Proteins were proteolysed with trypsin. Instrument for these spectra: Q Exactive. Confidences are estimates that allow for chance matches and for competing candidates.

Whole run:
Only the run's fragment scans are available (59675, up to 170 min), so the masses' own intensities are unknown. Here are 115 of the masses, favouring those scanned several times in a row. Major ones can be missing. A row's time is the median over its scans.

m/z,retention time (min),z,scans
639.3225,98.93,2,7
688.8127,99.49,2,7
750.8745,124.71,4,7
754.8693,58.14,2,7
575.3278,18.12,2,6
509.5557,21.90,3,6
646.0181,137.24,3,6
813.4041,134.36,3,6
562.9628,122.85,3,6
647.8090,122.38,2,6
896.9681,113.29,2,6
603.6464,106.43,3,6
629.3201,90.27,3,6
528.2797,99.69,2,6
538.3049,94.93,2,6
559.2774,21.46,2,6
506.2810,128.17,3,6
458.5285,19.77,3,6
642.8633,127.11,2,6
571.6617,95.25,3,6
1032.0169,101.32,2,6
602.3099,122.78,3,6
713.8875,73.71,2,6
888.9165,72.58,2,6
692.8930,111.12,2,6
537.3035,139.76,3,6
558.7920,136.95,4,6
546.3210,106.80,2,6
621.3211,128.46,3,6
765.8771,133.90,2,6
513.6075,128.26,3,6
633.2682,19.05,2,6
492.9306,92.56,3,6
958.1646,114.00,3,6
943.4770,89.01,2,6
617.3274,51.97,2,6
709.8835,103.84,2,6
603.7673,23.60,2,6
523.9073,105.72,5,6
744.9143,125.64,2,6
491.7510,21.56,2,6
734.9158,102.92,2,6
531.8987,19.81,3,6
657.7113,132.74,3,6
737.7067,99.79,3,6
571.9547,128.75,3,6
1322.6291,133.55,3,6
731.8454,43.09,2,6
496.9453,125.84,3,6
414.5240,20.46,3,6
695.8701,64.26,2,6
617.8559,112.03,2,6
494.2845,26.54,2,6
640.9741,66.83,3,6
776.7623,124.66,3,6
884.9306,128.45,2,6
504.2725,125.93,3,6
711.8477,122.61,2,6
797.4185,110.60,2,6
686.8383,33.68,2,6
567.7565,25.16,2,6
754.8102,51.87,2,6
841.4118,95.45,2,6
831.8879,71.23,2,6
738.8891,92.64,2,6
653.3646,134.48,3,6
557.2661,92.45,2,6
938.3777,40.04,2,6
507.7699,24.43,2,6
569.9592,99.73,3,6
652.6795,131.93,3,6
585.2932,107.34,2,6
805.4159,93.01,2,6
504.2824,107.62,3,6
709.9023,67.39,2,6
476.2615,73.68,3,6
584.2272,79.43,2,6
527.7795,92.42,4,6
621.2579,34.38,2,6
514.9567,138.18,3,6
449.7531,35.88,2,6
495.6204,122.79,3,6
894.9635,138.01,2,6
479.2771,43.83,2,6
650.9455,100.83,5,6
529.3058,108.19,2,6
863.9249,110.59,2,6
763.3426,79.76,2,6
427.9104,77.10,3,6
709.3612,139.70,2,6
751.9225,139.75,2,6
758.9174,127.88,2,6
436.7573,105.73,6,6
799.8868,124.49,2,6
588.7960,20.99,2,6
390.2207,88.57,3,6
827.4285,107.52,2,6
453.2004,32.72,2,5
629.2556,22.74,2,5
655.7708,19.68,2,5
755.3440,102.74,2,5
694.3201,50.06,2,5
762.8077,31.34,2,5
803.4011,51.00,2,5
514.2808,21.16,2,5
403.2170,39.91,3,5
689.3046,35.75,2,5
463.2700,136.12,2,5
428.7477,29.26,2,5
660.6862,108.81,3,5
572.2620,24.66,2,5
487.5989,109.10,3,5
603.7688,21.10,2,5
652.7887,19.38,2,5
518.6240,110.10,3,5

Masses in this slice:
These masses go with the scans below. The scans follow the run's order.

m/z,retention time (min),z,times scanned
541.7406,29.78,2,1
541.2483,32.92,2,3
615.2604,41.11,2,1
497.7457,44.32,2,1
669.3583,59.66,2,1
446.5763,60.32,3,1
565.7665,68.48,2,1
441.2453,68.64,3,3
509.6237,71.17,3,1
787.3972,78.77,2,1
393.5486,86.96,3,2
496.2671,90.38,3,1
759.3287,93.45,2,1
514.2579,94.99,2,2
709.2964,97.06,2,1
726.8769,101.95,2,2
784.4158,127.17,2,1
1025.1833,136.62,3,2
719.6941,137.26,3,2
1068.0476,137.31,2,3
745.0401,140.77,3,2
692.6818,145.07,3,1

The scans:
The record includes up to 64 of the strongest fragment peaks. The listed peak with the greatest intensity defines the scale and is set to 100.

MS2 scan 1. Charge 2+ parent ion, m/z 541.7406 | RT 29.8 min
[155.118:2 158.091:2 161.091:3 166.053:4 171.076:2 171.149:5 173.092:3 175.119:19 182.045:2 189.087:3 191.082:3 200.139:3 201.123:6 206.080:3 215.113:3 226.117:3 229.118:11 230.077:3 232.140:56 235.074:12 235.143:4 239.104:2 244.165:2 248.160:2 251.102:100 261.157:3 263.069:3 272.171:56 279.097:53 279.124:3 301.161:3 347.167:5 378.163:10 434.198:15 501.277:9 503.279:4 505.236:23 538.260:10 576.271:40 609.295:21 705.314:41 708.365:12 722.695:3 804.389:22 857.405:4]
Explained peaks: y1+ +R (175.119) | y2+ +G (232.140) | y3+ +N(deam) (347.167) | y4+ +S (434.198) | y5+ +A (505.236) | y6+ +A (576.271) | y7+ +E (705.314) | y8+ +V (804.389) | b2+ +DY (279.097) | b3+ +V (378.163) | y1-NH3+ (158.091) | y2-NH3+ (215.113) | a2+ (251.102) | int VE-CO (201.123) | int VE (229.118)
Potential peptides:
1. DYVEAASN(deam)GR, 99%

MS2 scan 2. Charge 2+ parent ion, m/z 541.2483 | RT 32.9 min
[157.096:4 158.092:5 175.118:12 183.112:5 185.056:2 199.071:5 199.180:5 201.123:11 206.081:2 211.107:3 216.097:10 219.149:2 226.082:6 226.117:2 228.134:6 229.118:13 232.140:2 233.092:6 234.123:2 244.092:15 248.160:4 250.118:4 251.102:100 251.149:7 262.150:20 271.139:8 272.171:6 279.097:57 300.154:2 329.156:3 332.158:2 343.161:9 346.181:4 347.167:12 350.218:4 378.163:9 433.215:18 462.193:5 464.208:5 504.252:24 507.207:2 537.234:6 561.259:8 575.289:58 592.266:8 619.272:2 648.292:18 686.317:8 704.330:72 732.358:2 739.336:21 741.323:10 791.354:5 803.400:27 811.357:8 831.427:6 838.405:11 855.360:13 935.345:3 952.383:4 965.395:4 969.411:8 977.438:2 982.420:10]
Relative to scan 1, the neutral mass is about 0.98 Da lighter. Recurring here: that scan's b2+, b3+, y1+ and y2+. Shifted by that mass: scan 1's y3+ to 346.181, y4+ to 433.215, y5+ to 504.252, y6+ to 575.289, y7+ to 704.330.
Explained peaks: y1+ +R (175.118) | y2+ +G (232.140) | y3+ +N (346.181) | y4+ +S (433.215) | y5+ +A (504.252) | y6+ +A (575.289) | y7+ +E (704.330) | y8+ +V (803.400) | b2+ +DY (279.097) | b3+ +V (378.163) | b4+ +E (507.207) | y1-NH3+ (158.092) | y3-NH3+ (329.156) | y7-H2O+ (686.317) | a2+ (251.102) | int VE-CO (201.123) | int VE-H2O (211.107) | int VE (229.118) | int VEA (300.154)
Potential peptides:
1. DYVEAASNGR, 99%

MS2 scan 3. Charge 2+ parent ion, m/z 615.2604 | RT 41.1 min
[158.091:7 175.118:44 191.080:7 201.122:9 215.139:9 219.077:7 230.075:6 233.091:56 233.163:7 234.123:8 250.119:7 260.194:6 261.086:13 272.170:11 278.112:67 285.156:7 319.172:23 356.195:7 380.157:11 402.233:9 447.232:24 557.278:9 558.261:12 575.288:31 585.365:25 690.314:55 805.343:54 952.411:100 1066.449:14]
Explained peaks: y1+ +R (175.118) | y3+ +GS (319.172) | y4+ +Q (447.232) | y5+ +Q (575.288) | y6+ +D (690.314) | y7+ +D (805.343) | y8+ +F (952.411) | y9+ +N (1066.449) | b2+ +YN (278.112) | y1-NH3+ (158.091) | y5-H2O+ (557.278) | y5-NH3+ (558.261) | b2-NH3+ (261.086) | a2+ (250.119)
Potential peptides:
1. YNFDDQQGSR, 99%

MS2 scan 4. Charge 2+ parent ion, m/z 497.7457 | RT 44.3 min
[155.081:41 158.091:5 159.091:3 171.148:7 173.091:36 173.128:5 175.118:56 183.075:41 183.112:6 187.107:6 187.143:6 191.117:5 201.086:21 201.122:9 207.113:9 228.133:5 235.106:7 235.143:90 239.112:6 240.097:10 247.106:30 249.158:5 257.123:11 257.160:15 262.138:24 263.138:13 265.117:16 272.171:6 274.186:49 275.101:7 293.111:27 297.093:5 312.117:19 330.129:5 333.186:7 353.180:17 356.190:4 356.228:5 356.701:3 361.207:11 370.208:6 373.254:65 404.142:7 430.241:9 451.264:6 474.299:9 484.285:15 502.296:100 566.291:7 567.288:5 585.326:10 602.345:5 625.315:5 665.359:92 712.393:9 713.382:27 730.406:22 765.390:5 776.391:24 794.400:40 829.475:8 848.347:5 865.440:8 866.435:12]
Explained peaks: y1+ +R (175.118) | y2+ +V (274.186) | y3+ +V (373.254) | y4+ +E (502.296) | y5+ +Y (665.359) | y5++ (333.186) | y6+ +E (794.400) | y7+ +A (865.440) | b2+ +EA (201.086) | b3+ +E (330.129) | y1-NH3+ (158.091) | y2-NH3+ (257.160) | y3-NH3+ (356.228) | y4-H2O+ (484.285) | y6-H2O+ (776.391) | b2-H2O+ (183.075) | b3-H2O+ (312.117) | a2+ (173.091) | int EY-CO (265.117) | int EY-H2O (275.101) | int EY (293.111)
Potential peptides:
1. EAEYEVVR, 99%

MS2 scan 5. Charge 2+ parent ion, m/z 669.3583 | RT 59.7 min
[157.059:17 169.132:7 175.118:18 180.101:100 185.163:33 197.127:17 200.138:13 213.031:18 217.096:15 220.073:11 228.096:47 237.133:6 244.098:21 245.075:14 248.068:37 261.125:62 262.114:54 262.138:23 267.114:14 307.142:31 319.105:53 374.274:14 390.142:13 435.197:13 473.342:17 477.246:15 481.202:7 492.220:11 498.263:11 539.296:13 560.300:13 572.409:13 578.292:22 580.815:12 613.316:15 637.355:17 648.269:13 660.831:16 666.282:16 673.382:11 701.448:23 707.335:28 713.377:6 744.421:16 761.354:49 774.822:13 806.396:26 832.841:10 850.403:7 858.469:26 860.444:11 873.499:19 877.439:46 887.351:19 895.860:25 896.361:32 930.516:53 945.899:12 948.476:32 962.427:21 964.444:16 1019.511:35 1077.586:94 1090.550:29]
Explained peaks: y4+ (473.342) | y5+ +V (572.409) | y6+ +E (701.448) | y8+ +GD (873.499) | y9+ +G (930.516) | y10+ +F (1077.586) | y10++ (539.296) | b2+ +IM(ox) (261.125) | y2-H2O+ (200.138) | b2-CH4SO+ (197.127) | precursor-CH4SO++ (637.355)
Potential peptides:
1. IM(ox)FGGDEVLK(me)AK, 85%
2. other, 15%

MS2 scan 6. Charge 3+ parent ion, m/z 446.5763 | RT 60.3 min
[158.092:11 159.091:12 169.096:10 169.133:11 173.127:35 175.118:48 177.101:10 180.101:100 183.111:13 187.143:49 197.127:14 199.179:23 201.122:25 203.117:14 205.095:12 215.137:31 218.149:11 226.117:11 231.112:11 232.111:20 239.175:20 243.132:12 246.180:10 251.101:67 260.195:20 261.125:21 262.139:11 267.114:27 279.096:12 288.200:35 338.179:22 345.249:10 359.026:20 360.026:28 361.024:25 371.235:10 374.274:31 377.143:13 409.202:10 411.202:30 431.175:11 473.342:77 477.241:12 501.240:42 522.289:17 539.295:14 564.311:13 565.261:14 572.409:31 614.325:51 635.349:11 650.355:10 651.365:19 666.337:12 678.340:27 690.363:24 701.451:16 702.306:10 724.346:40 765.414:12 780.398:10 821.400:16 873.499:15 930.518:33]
The same neutral mass as scan 5, in a different charge state. Shared peaks include that scan's b2+, y4+, y5+, y6+, y8+, y9+ and y10++.
Explained peaks: y2+ +AK (218.149) | y4+ +LK(me) (473.342) | y5+ +V (572.409) | y6+ +E (701.451) | y8+ +GD (873.499) | y9+ +G (930.518) | y10++ +F (539.295) | b2+ +IM(ox) (261.125) | y2-NH3+ (201.122) | b2-CH4SO+ (197.127) | b7-CH4SO+ (702.306)
Potential peptides:
1. IM(ox)FGGDEVLK(me)AK, 85%
2. other, 15%

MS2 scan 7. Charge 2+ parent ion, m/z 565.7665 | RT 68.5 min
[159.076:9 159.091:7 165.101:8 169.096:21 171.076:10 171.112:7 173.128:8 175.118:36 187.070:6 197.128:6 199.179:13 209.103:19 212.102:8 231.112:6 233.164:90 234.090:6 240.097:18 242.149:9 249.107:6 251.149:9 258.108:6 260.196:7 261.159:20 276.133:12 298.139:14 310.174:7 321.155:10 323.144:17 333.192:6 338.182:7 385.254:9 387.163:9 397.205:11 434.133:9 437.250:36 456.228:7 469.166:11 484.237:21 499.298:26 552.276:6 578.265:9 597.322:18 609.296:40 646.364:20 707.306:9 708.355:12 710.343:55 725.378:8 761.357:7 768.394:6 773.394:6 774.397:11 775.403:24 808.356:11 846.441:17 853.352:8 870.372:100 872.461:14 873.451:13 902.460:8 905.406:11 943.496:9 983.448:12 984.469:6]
Explained peaks: y1+ +R (175.118) | y2+ +Y (338.182) | y3+ +V (437.250) | y4+ +D (552.276) | y5+ +G (609.296) | y6+ +T (710.343) | y7+ +C(cam) (870.372) | y8+ +L (983.448) | b2+ +FL (261.159) | y2-NH3+ (321.155) | y7-NH3+ (853.352) | a2+ (233.164) | int TG (159.076) | int C(cam)TGD (434.133)
Potential peptides:
1. FLC(cam)TGDVYR, 99%

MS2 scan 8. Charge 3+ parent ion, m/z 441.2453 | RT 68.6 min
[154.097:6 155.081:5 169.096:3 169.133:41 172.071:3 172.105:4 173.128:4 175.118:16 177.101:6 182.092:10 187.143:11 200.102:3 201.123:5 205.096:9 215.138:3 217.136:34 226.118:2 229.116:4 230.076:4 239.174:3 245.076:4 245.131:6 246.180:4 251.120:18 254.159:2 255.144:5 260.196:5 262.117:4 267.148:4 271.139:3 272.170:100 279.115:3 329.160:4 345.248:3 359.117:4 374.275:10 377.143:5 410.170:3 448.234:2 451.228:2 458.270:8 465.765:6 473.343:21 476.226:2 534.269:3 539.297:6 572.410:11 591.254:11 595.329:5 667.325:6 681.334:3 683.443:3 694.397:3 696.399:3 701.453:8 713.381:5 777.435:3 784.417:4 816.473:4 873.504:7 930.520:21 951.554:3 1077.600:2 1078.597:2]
Relative to scan 5, this peptide measures about 15.99 Da lighter. Recurring here: that scan's y4+, y5+, y6+, y8+, y9+, y10+ and y10++. Moved by the same mass: scan 5's b2+ to 245.131.
Explained peaks: y4+ (473.343) | y5+ +V (572.410) | y6+ +E (701.453) | y7+ +D (816.473) | y8+ +G (873.504) | y9+ +G (930.520) | y9++ (465.765) | y10+ +F (1077.600) | y10++ (539.297) | b2+ +IM (245.131) | y2-NH3+ (201.123) | y6-H2O+ (683.443) | a2+ (217.136) | int GGD (230.076) | int FGG (262.117) | int GGDE (359.117) | int FGGD (377.143) | y10+ isotope (1078.597)
Potential peptides:
1. IMFGGDEVLK(me)AK, 75%
2. IMFGGDEVLKAK(me), 10%
3. other, 15%
These differ only in where the modification sits.

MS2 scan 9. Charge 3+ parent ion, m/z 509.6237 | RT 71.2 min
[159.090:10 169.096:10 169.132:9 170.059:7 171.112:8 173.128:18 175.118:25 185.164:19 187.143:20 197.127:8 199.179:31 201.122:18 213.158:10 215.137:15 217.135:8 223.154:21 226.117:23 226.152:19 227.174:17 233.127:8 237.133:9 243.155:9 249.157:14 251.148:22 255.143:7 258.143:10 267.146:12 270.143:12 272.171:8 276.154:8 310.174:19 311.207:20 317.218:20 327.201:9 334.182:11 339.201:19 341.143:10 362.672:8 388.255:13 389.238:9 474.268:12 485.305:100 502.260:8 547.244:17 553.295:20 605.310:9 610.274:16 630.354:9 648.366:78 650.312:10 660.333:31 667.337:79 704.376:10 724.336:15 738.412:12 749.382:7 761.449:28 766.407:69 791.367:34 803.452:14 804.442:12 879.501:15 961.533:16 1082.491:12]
Explained peaks: y3+ +GLK (317.218) | y4+ +A (388.255) | y5+ +P (485.305) | y5++ (243.155) | y6+ +Y (648.366) | y7+ +I (761.449) | b2+ +KP (226.152) | b3+ +T (327.201) | b5+ +PE (553.295) | b6+ +N (667.337) | b7+ +V (766.407) | b8+ +I (879.501) | b3-NH3+ (310.174) | b6-NH3+ (650.312) | b7-NH3+ (749.382) | a7+ (738.412) | int PA (169.096) | int GL (171.112) | int VI-CO (185.164) | int VI (213.158) | int PAG (226.117) | int PAGL (339.201) | int PEN (341.143)
Potential peptides:
1. KPTPENVIYPAGLK, 99%

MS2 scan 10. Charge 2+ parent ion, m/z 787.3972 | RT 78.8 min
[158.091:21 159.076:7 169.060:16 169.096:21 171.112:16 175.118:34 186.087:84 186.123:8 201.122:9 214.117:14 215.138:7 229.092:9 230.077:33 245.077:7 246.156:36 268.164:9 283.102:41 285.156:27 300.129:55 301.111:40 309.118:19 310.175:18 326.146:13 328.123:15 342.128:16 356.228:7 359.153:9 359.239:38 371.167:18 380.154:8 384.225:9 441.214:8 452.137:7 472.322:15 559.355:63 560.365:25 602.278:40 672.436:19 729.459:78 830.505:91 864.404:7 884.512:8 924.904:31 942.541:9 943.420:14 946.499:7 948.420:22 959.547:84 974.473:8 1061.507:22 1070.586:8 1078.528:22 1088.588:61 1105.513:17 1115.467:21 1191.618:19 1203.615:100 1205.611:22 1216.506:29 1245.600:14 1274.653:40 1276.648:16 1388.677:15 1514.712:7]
Explained peaks: nothing assigned
Potential peptides: unassigned

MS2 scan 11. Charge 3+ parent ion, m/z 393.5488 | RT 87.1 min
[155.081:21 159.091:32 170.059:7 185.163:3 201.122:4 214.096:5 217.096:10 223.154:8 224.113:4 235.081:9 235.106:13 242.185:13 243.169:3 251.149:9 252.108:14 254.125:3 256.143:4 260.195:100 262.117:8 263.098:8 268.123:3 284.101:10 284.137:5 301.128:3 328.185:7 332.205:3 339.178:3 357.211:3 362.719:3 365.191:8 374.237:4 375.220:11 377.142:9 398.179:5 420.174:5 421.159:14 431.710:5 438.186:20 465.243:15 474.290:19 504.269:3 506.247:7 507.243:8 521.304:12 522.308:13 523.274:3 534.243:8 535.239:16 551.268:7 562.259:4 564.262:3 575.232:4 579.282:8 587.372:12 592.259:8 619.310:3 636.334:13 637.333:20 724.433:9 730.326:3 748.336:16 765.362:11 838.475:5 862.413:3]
Explained peaks: y2+ +LK (260.195) | y3+ +D (375.220) | y4+ +V (474.290) | y5+ +I (587.372) | y6+ +H (724.433) | y6++ (362.719) | y7+ +N (838.475) | b2+ +GP (155.081) | b5+ +WNH (592.259) | y2-H2O+ (242.185) | y2-NH3+ (243.169) | y3-H2O+ (357.211) | y8-NH3++ (504.269) | b5-NH3+ (575.232) | a5+ (564.262) | int IVD (328.185) | int NHI (365.191) | int PWN (398.179) | int WNH (438.186) | int HIVD (465.243) | int PWNH (535.239) | int WNHI (551.268) | W immonium (159.091)
Potential peptides:
1. GPWNHIVDLK, 99%

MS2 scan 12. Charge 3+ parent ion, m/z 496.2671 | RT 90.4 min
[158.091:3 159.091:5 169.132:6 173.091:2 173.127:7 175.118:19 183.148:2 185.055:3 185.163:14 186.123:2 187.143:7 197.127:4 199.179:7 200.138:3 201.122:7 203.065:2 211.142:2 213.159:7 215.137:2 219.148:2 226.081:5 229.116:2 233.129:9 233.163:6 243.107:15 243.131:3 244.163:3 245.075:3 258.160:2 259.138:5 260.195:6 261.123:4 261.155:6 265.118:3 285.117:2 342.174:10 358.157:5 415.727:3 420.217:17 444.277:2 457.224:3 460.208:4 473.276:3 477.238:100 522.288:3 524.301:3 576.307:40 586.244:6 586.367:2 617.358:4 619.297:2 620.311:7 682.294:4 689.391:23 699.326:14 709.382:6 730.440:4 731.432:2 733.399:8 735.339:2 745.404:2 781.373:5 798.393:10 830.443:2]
Explained peaks: y1+ +R (175.118) | y4+ +GST (420.217) | y5+ +G (477.238) | y6+ +V (576.307) | y7+ +L (689.391) | b2+ +NQ (243.107) | b3+ +V (342.174) | b5+ +DE (586.244) | b6+ +L (699.326) | b7+ +V (798.393) | y1-NH3+ (158.091) | y2-NH3+ (259.138) | y5-NH3+ (460.208) | b2-NH3+ (226.081) | b6-NH3+ (682.294) | b7-NH3+ (781.373) | int LV-CO (185.163) | int LV (213.159) | int EL-CO (215.137) | int EL (243.131) | int DE (245.075) | int DEL (358.157) | int VDEL (457.224)
Potential peptides:
1. NQVDELVLVGGSTR, 99%

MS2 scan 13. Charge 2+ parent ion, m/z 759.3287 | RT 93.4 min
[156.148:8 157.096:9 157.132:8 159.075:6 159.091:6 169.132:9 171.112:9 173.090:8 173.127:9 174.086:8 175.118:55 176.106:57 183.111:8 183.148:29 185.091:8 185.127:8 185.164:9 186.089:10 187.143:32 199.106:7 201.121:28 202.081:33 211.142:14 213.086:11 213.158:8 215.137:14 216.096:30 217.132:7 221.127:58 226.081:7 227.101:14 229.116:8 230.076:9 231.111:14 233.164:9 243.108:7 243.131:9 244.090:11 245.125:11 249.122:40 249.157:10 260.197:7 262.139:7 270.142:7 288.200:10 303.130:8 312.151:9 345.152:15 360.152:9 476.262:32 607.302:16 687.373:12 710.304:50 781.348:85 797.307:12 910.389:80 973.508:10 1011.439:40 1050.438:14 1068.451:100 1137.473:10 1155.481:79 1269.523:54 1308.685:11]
Explained peaks: y1+ +R (175.118) | y2+ +L (288.200) | y4+ +GM (476.262) | y5+ +M (607.302) | y6+ +C (710.304) | y7+ +A (781.348) | y8+ +E (910.389) | y9+ +T (1011.439) | y10+ +G (1068.451) | y11+ +S (1155.481) | y12+ +N (1269.523) | b2+ +FT (249.122) | y10-H2O+ (1050.438) | y11-H2O+ (1137.473) | b2-H2O+ (231.111) | b3-H2O+ (345.152) | a2+ (221.127) | int GT (159.075) | int NS-CO (174.086) | int NS (202.081) | int TN (216.096) | int TNS (303.130) | int TNSG (360.152)
Potential peptides:
1. FTNSGTEACMGMLR, 99%

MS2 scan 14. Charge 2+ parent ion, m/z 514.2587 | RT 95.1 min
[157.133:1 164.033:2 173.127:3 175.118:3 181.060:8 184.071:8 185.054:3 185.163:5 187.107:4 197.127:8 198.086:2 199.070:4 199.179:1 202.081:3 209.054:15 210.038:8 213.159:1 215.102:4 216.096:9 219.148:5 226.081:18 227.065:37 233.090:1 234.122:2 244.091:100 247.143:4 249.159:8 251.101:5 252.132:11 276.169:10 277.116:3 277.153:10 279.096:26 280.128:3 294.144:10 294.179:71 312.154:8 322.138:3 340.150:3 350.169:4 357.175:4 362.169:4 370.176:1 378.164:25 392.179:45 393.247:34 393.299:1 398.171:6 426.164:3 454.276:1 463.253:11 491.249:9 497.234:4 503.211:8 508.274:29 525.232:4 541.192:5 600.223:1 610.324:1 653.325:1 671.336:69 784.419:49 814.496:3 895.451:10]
Explained peaks: y2+ +FK (294.179) | y3+ +V (393.247) | y4+ +D (508.274) | y5+ +Y (671.336) | y6+ +I (784.419) | b2+ +DQ (244.091) | b3+ +I (357.175) | y2-H2O+ (276.169) | y2-NH3+ (277.153) | y4-NH3+ (491.249) | y5-H2O+ (653.325) | y7-NH3+ (895.451) | b2-H2O+ (226.081) | b2-NH3+ (227.065) | b3-NH3+ (340.150) | b4-NH3+ (503.211) | a2+ (216.096) | int DV-CO (187.107) | int DV (215.102) | int VF-CO (219.148) | int VF (247.143) | int YD-CO (251.101) | int YD (279.096) | int DVF (362.169) | int YDV (378.164) | int IYD (392.179) | int YDVF (525.232)
Potential peptides:
1. DQIYDVFK, 99%

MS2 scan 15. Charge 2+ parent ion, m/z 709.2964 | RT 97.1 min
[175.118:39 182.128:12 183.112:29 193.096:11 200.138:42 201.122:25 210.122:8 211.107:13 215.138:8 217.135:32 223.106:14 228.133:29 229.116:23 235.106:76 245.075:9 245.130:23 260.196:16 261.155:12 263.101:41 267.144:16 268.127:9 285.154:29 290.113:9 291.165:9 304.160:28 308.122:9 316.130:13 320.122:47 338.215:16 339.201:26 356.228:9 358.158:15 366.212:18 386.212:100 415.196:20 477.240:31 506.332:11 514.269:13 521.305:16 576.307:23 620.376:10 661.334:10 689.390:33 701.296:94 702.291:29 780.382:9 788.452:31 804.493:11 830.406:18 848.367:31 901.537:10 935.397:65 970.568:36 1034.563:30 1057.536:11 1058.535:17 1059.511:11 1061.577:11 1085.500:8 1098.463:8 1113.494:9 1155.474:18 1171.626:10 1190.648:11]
Explained peaks: y1+ +R (175.118) | y4+ +GPG (386.212) | y7+ +PCD (701.296) | y8+ +F (848.367) | y9+ +S (935.397) | y10+ +Y (1098.463) | y11+ +G (1155.474) | b2+ +DF (263.101) | b3+ +G (320.122) | a2+ (235.106) | int GYS-H2O (290.113) | int GYS (308.122)
Potential peptides:
1. DFGYSFPCDGPGR, 99%

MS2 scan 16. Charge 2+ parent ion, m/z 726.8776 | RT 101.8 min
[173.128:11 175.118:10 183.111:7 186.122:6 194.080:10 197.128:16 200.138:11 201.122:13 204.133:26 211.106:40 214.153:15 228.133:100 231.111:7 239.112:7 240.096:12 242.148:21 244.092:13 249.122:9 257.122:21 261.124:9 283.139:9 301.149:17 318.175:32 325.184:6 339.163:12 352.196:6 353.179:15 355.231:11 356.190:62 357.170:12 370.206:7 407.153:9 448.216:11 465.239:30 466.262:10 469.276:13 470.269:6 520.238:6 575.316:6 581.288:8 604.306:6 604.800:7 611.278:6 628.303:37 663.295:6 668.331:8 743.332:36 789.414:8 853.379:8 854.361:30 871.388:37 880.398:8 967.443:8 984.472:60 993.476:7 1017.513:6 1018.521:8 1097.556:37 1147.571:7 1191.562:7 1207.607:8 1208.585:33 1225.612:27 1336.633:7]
Explained peaks: y2+ +GK (204.133) | y3+ +N (318.175) | y4+ +F (465.239) | y5+ +Y (628.303) | y6+ +D (743.332) | y7+ +Q (871.388) | y8+ +L (984.472) | y9+ +L (1097.556) | y10+ +Q (1225.612) | b2+ +VQ (228.133) | b3+ +Q (356.190) | b4+ +L (469.276) | y2-H2O+ (186.122) | y3-NH3+ (301.149) | y4-NH3+ (448.216) | y5-NH3+ (611.278) | y7-H2O+ (853.379) | y7-NH3+ (854.361) | y8-NH3+ (967.443) | y10-H2O+ (1207.607) | y10-NH3+ (1208.585) | y10-H2O++ (604.306) | y10-NH3++ (604.800) | y11-NH3+ (1336.633) | y11-H2O++ (668.331) | b2-NH3+ (211.106) | b3-NH3+ (339.163) | a2+ (200.138) | int QL-CO (214.153) | int QL (242.148) | int QD (244.092) | int QQ (257.122) | int QLL (355.231) | int QQL (370.206) | int QDY (407.153) | int LQDY (520.238)
Potential peptides:
1. VQQLLQDYFNGK, 99%

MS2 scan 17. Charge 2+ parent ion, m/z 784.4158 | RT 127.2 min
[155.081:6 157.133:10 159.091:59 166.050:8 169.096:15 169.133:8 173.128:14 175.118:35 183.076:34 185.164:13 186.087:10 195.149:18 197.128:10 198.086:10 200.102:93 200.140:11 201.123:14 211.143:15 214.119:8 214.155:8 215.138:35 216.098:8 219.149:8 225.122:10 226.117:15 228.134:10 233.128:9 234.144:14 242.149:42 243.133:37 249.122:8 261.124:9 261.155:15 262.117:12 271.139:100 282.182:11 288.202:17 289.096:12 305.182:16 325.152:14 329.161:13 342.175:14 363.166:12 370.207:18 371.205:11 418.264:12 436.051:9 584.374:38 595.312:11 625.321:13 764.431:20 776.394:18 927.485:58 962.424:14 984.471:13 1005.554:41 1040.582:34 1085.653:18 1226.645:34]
Explained peaks: y2+ +SK (234.144) | y3+ +A (305.182) | y4+ +I (418.264) | y7+ +AQF (764.431) | y8+ +Y (927.485) | y9+ +L (1040.582) | y10+ +W (1226.645) | b2+ +AQ (200.102) | b3+ +A (271.139) | b4+ +A (342.175) | b2-NH3+ (183.076) | b4-NH3+ (325.152) | int AAW (329.161) | int YAQ (363.166) | int AWL (371.205) | W immonium (159.091)
Potential peptides:
1. AQAAWLYAQFIASK, 99%

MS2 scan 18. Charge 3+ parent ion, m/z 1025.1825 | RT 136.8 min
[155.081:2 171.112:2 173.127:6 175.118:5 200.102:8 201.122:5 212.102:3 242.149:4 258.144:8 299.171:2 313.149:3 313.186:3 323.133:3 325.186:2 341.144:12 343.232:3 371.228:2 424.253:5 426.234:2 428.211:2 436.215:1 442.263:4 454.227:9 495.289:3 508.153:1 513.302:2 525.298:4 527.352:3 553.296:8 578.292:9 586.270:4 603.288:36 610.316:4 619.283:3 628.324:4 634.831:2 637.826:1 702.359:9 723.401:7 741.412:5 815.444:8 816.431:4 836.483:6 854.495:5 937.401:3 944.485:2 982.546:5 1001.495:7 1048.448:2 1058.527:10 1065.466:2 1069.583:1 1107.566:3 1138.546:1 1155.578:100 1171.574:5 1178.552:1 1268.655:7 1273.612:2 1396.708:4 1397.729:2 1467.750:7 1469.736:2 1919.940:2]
Explained peaks: y1+ +R (175.118) | y5+ (603.288) | y6+ +V (702.359) | y7+ +I (815.444) | y8+ +E (944.485) | y9+ +G (1001.495) | y10+ +G (1058.527) | y11+ +P (1155.578) | y11++ (578.292) | y12+ +L (1268.655) | y12++ (634.831) | y13+ +Q (1396.708) | y14+ +A (1467.750) | b2+ +TV (201.122) | b3+ +G (258.144) | b4+ +L (371.228) | b5+ +A (442.263) | b6+ +A (513.302) | b7+ +D (628.324) | b8+ +L (741.412) | b9+ +L (854.495) | b10+ +Q (982.546) | b11+ +S (1069.583) | y5-NH3+ (586.270) | y11-NH3+ (1138.546) | b5-H2O+ (424.253) | b6-H2O+ (495.289) | b7-H2O+ (610.316) | b8-H2O+ (723.401) | b9-H2O+ (836.483) | a2+ (173.127) | a4+ (343.232) | int PG (155.081) | int GL (171.112) | int AQ (200.102) | int PGG (212.102) | int LQ (242.149) | int VAQ (299.171) | int AQL (313.186) | int LPGG (325.186) | int PGGE (341.144) | int PGGEI (454.227) | int PGGEIV (553.296)
Potential peptides:
1. TVGLAADLLQSM(ox)GM(ox)SVAQLPGGEIVPAMER, 99%

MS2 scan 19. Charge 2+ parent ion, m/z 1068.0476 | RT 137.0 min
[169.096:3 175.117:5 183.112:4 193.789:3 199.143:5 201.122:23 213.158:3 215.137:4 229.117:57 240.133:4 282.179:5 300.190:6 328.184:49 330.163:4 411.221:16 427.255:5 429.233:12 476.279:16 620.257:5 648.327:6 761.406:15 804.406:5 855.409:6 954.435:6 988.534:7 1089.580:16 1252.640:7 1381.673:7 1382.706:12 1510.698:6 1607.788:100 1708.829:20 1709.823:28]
Explained peaks: y1+ +R (175.117) | y4+ +LTS (476.279) | y6+ +GD (648.327) | y7+ +I (761.406) | y10+ +GGI (988.534) | y11+ +T (1089.580) | y12+ +Y (1252.640) | y13+ +E (1381.673) | y15+ +PE (1607.788) | y15++ (804.406) | y16+ +T (1708.829) | b2+ +VE (229.117) | b3+ +V (328.184) | b4+ +V (427.255) | a2+ (201.122) | a3+ (300.190) | int VV (199.143) | int LT (215.137) | int DLT (330.163) | int EVVT (429.233) | y16+ isotope (1709.823)
Potential peptides:
1. VEVVTPEEYTGGIIGDLTSR, 99%

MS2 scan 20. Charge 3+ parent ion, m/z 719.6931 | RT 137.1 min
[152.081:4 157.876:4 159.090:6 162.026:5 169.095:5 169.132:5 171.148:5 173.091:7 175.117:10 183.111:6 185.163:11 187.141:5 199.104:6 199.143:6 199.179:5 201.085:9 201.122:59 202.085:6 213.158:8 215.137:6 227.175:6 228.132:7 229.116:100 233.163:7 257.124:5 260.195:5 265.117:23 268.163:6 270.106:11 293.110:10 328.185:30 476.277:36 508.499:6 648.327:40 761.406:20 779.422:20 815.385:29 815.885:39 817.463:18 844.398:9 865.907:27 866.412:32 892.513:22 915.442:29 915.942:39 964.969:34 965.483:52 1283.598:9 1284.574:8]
Explained peaks: y1+ +R (175.117) | y4+ +LTS (476.277) | y6+ +GD (648.327) | y7+ +I (761.406) | y15++ (815.385) | y16++ +T (865.907) | y17++ +V (915.442) | y18++ +V (964.969) | b2+ +VE (229.116) | b3+ +V (328.185) | a2+ (201.122) | int VV-CO (171.148) | int LT-CO (187.141) | int TP (199.104) | int VV (199.143) | int II-CO (199.179) | int LT (215.137) | int II (227.175) | int GGI (228.132) | int YT (265.117) | int EY (293.110) | y15++ isotope (815.885) | y16++ isotope (866.412) | y17++ isotope (915.942)
Potential peptides:
1. VEVVTPEEYTGGIIGDLTSR, carrying a sodium ion in place of a proton (+21.982 Da) at an undetermined site, 40%
2. other, 60%

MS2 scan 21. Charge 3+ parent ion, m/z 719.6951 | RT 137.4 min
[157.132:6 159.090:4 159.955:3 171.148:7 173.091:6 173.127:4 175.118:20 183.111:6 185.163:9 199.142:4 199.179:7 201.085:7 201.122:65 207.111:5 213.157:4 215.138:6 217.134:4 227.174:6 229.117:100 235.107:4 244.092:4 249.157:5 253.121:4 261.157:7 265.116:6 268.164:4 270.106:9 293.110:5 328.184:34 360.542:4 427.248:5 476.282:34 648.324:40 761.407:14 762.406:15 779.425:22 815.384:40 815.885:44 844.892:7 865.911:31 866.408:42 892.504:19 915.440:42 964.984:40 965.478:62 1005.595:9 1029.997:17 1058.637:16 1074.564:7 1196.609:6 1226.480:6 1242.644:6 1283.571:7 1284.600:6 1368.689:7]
Explained peaks: y1+ +R (175.118) | y4+ +LTS (476.282) | y6+ +GD (648.324) | y7+ +I (761.407) | y15++ (815.384) | y16++ +T (865.911) | y17++ +V (915.440) | y18++ +V (964.984) | b2+ +VE (229.117) | b3+ +V (328.184) | b4+ +V (427.248) | b12+ (1283.571) | a2+ (201.122) | int VV-CO (171.148) | int VV (199.142) | int II-CO (199.179) | int LT (215.138) | int II (227.174) | int YT (265.116) | int EY (293.110) | y15++ isotope (815.885) | y16++ isotope (866.408) | y18++ isotope (965.478)
Potential peptides:
1. VEVVTPEEYTGGIIGDLTSR plus a sodium ion in place of a proton (+21.982 Da), site not determined, 40%
2. other, 60%

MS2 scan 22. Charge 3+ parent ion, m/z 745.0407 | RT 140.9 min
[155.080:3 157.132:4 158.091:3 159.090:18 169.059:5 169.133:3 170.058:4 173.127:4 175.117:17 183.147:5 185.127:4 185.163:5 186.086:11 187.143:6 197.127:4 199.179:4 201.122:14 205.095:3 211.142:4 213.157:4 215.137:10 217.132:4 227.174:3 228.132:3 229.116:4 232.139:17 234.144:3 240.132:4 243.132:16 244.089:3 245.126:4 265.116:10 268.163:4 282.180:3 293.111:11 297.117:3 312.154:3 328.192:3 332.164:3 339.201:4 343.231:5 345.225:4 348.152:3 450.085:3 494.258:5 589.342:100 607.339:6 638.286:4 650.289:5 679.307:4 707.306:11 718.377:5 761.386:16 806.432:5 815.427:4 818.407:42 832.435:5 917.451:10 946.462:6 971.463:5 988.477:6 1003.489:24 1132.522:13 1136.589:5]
Explained peaks: y1+ +R (175.117) | y2+ +G (232.139) | y3+ +L (345.225) | y5+ +PF (589.342) | y7+ +GD (761.386) | y8+ +G (818.407) | y9+ +Q (946.462) | y10+ +G (1003.489) | y11+ +E (1132.522) | b2+ +FG (205.095) | b6+ (650.289) | b7+ +G (707.306) | b9+ +PL (917.451) | b10+ +A (988.477) | y1-NH3+ (158.091) | y3-NH3+ (328.192) | b10-NH3+ (971.463) | int GP (155.080) | int LA-CO (157.132) | int PL-CO (183.147) | int LA (185.127) | int GQ (186.086) | int PL (211.142) | int LE-CO (215.137) | int PF-CO (217.132) | int NI (228.132) | int LE (243.132) | int PF (245.126) | int IGP (268.163) | int PLA (282.180) | int GPLA (339.201)
Potential peptides:
1. FGMSNIGPLALEGQGGDPFLGR, 99%

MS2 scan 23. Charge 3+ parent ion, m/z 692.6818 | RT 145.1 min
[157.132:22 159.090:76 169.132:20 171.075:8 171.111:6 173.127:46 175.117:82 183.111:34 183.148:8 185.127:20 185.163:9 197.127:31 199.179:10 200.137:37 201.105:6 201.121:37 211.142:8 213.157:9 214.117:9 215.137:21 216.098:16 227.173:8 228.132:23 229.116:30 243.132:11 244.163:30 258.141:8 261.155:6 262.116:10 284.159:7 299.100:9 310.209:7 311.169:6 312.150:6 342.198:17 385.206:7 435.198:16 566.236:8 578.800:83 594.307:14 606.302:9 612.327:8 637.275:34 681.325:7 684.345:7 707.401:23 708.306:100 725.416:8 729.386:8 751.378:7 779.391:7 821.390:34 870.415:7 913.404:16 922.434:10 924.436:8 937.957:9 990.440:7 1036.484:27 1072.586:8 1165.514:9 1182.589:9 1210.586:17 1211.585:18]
Explained peaks: nothing assigned
Potential peptides: unassigned

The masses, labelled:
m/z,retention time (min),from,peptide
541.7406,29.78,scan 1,DYVEAASN(deam)GR
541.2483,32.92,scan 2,DYVEAASNGR
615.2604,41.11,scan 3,YNFDDQQGSR
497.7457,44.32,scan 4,EAEYEVVR
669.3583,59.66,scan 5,IM(ox)FGGDEVLK(me)AK
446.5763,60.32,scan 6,IM(ox)FGGDEVLK(me)AK
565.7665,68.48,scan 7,FLC(cam)TGDVYR
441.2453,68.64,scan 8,IMFGGDEVLK(me)AK (site uncertain)
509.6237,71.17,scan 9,KPTPENVIYPAGLK
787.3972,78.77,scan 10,unknown
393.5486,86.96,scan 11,GPWNHIVDLK
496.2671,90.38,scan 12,NQVDELVLVGGSTR
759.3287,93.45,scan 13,FTNSGTEACMGMLR
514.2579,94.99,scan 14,DQIYDVFK
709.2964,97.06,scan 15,DFGYSFPCDGPGR
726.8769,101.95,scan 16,VQQLLQDYFNGK
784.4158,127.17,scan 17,AQAAWLYAQFIASK
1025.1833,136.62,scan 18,TVGLAADLLQSM(ox)GM(ox)SVAQLPGGEIVPAMER
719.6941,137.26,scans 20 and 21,VEVVTPEEYTGGIIGDLTSR with a sodium ion in place of a proton (+21.982 Da); the site is not settled (only a guess)
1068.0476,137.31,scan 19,VEVVTPEEYTGGIIGDLTSR
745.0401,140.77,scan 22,FGMSNIGPLALEGQGGDPFLGR
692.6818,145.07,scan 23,unknown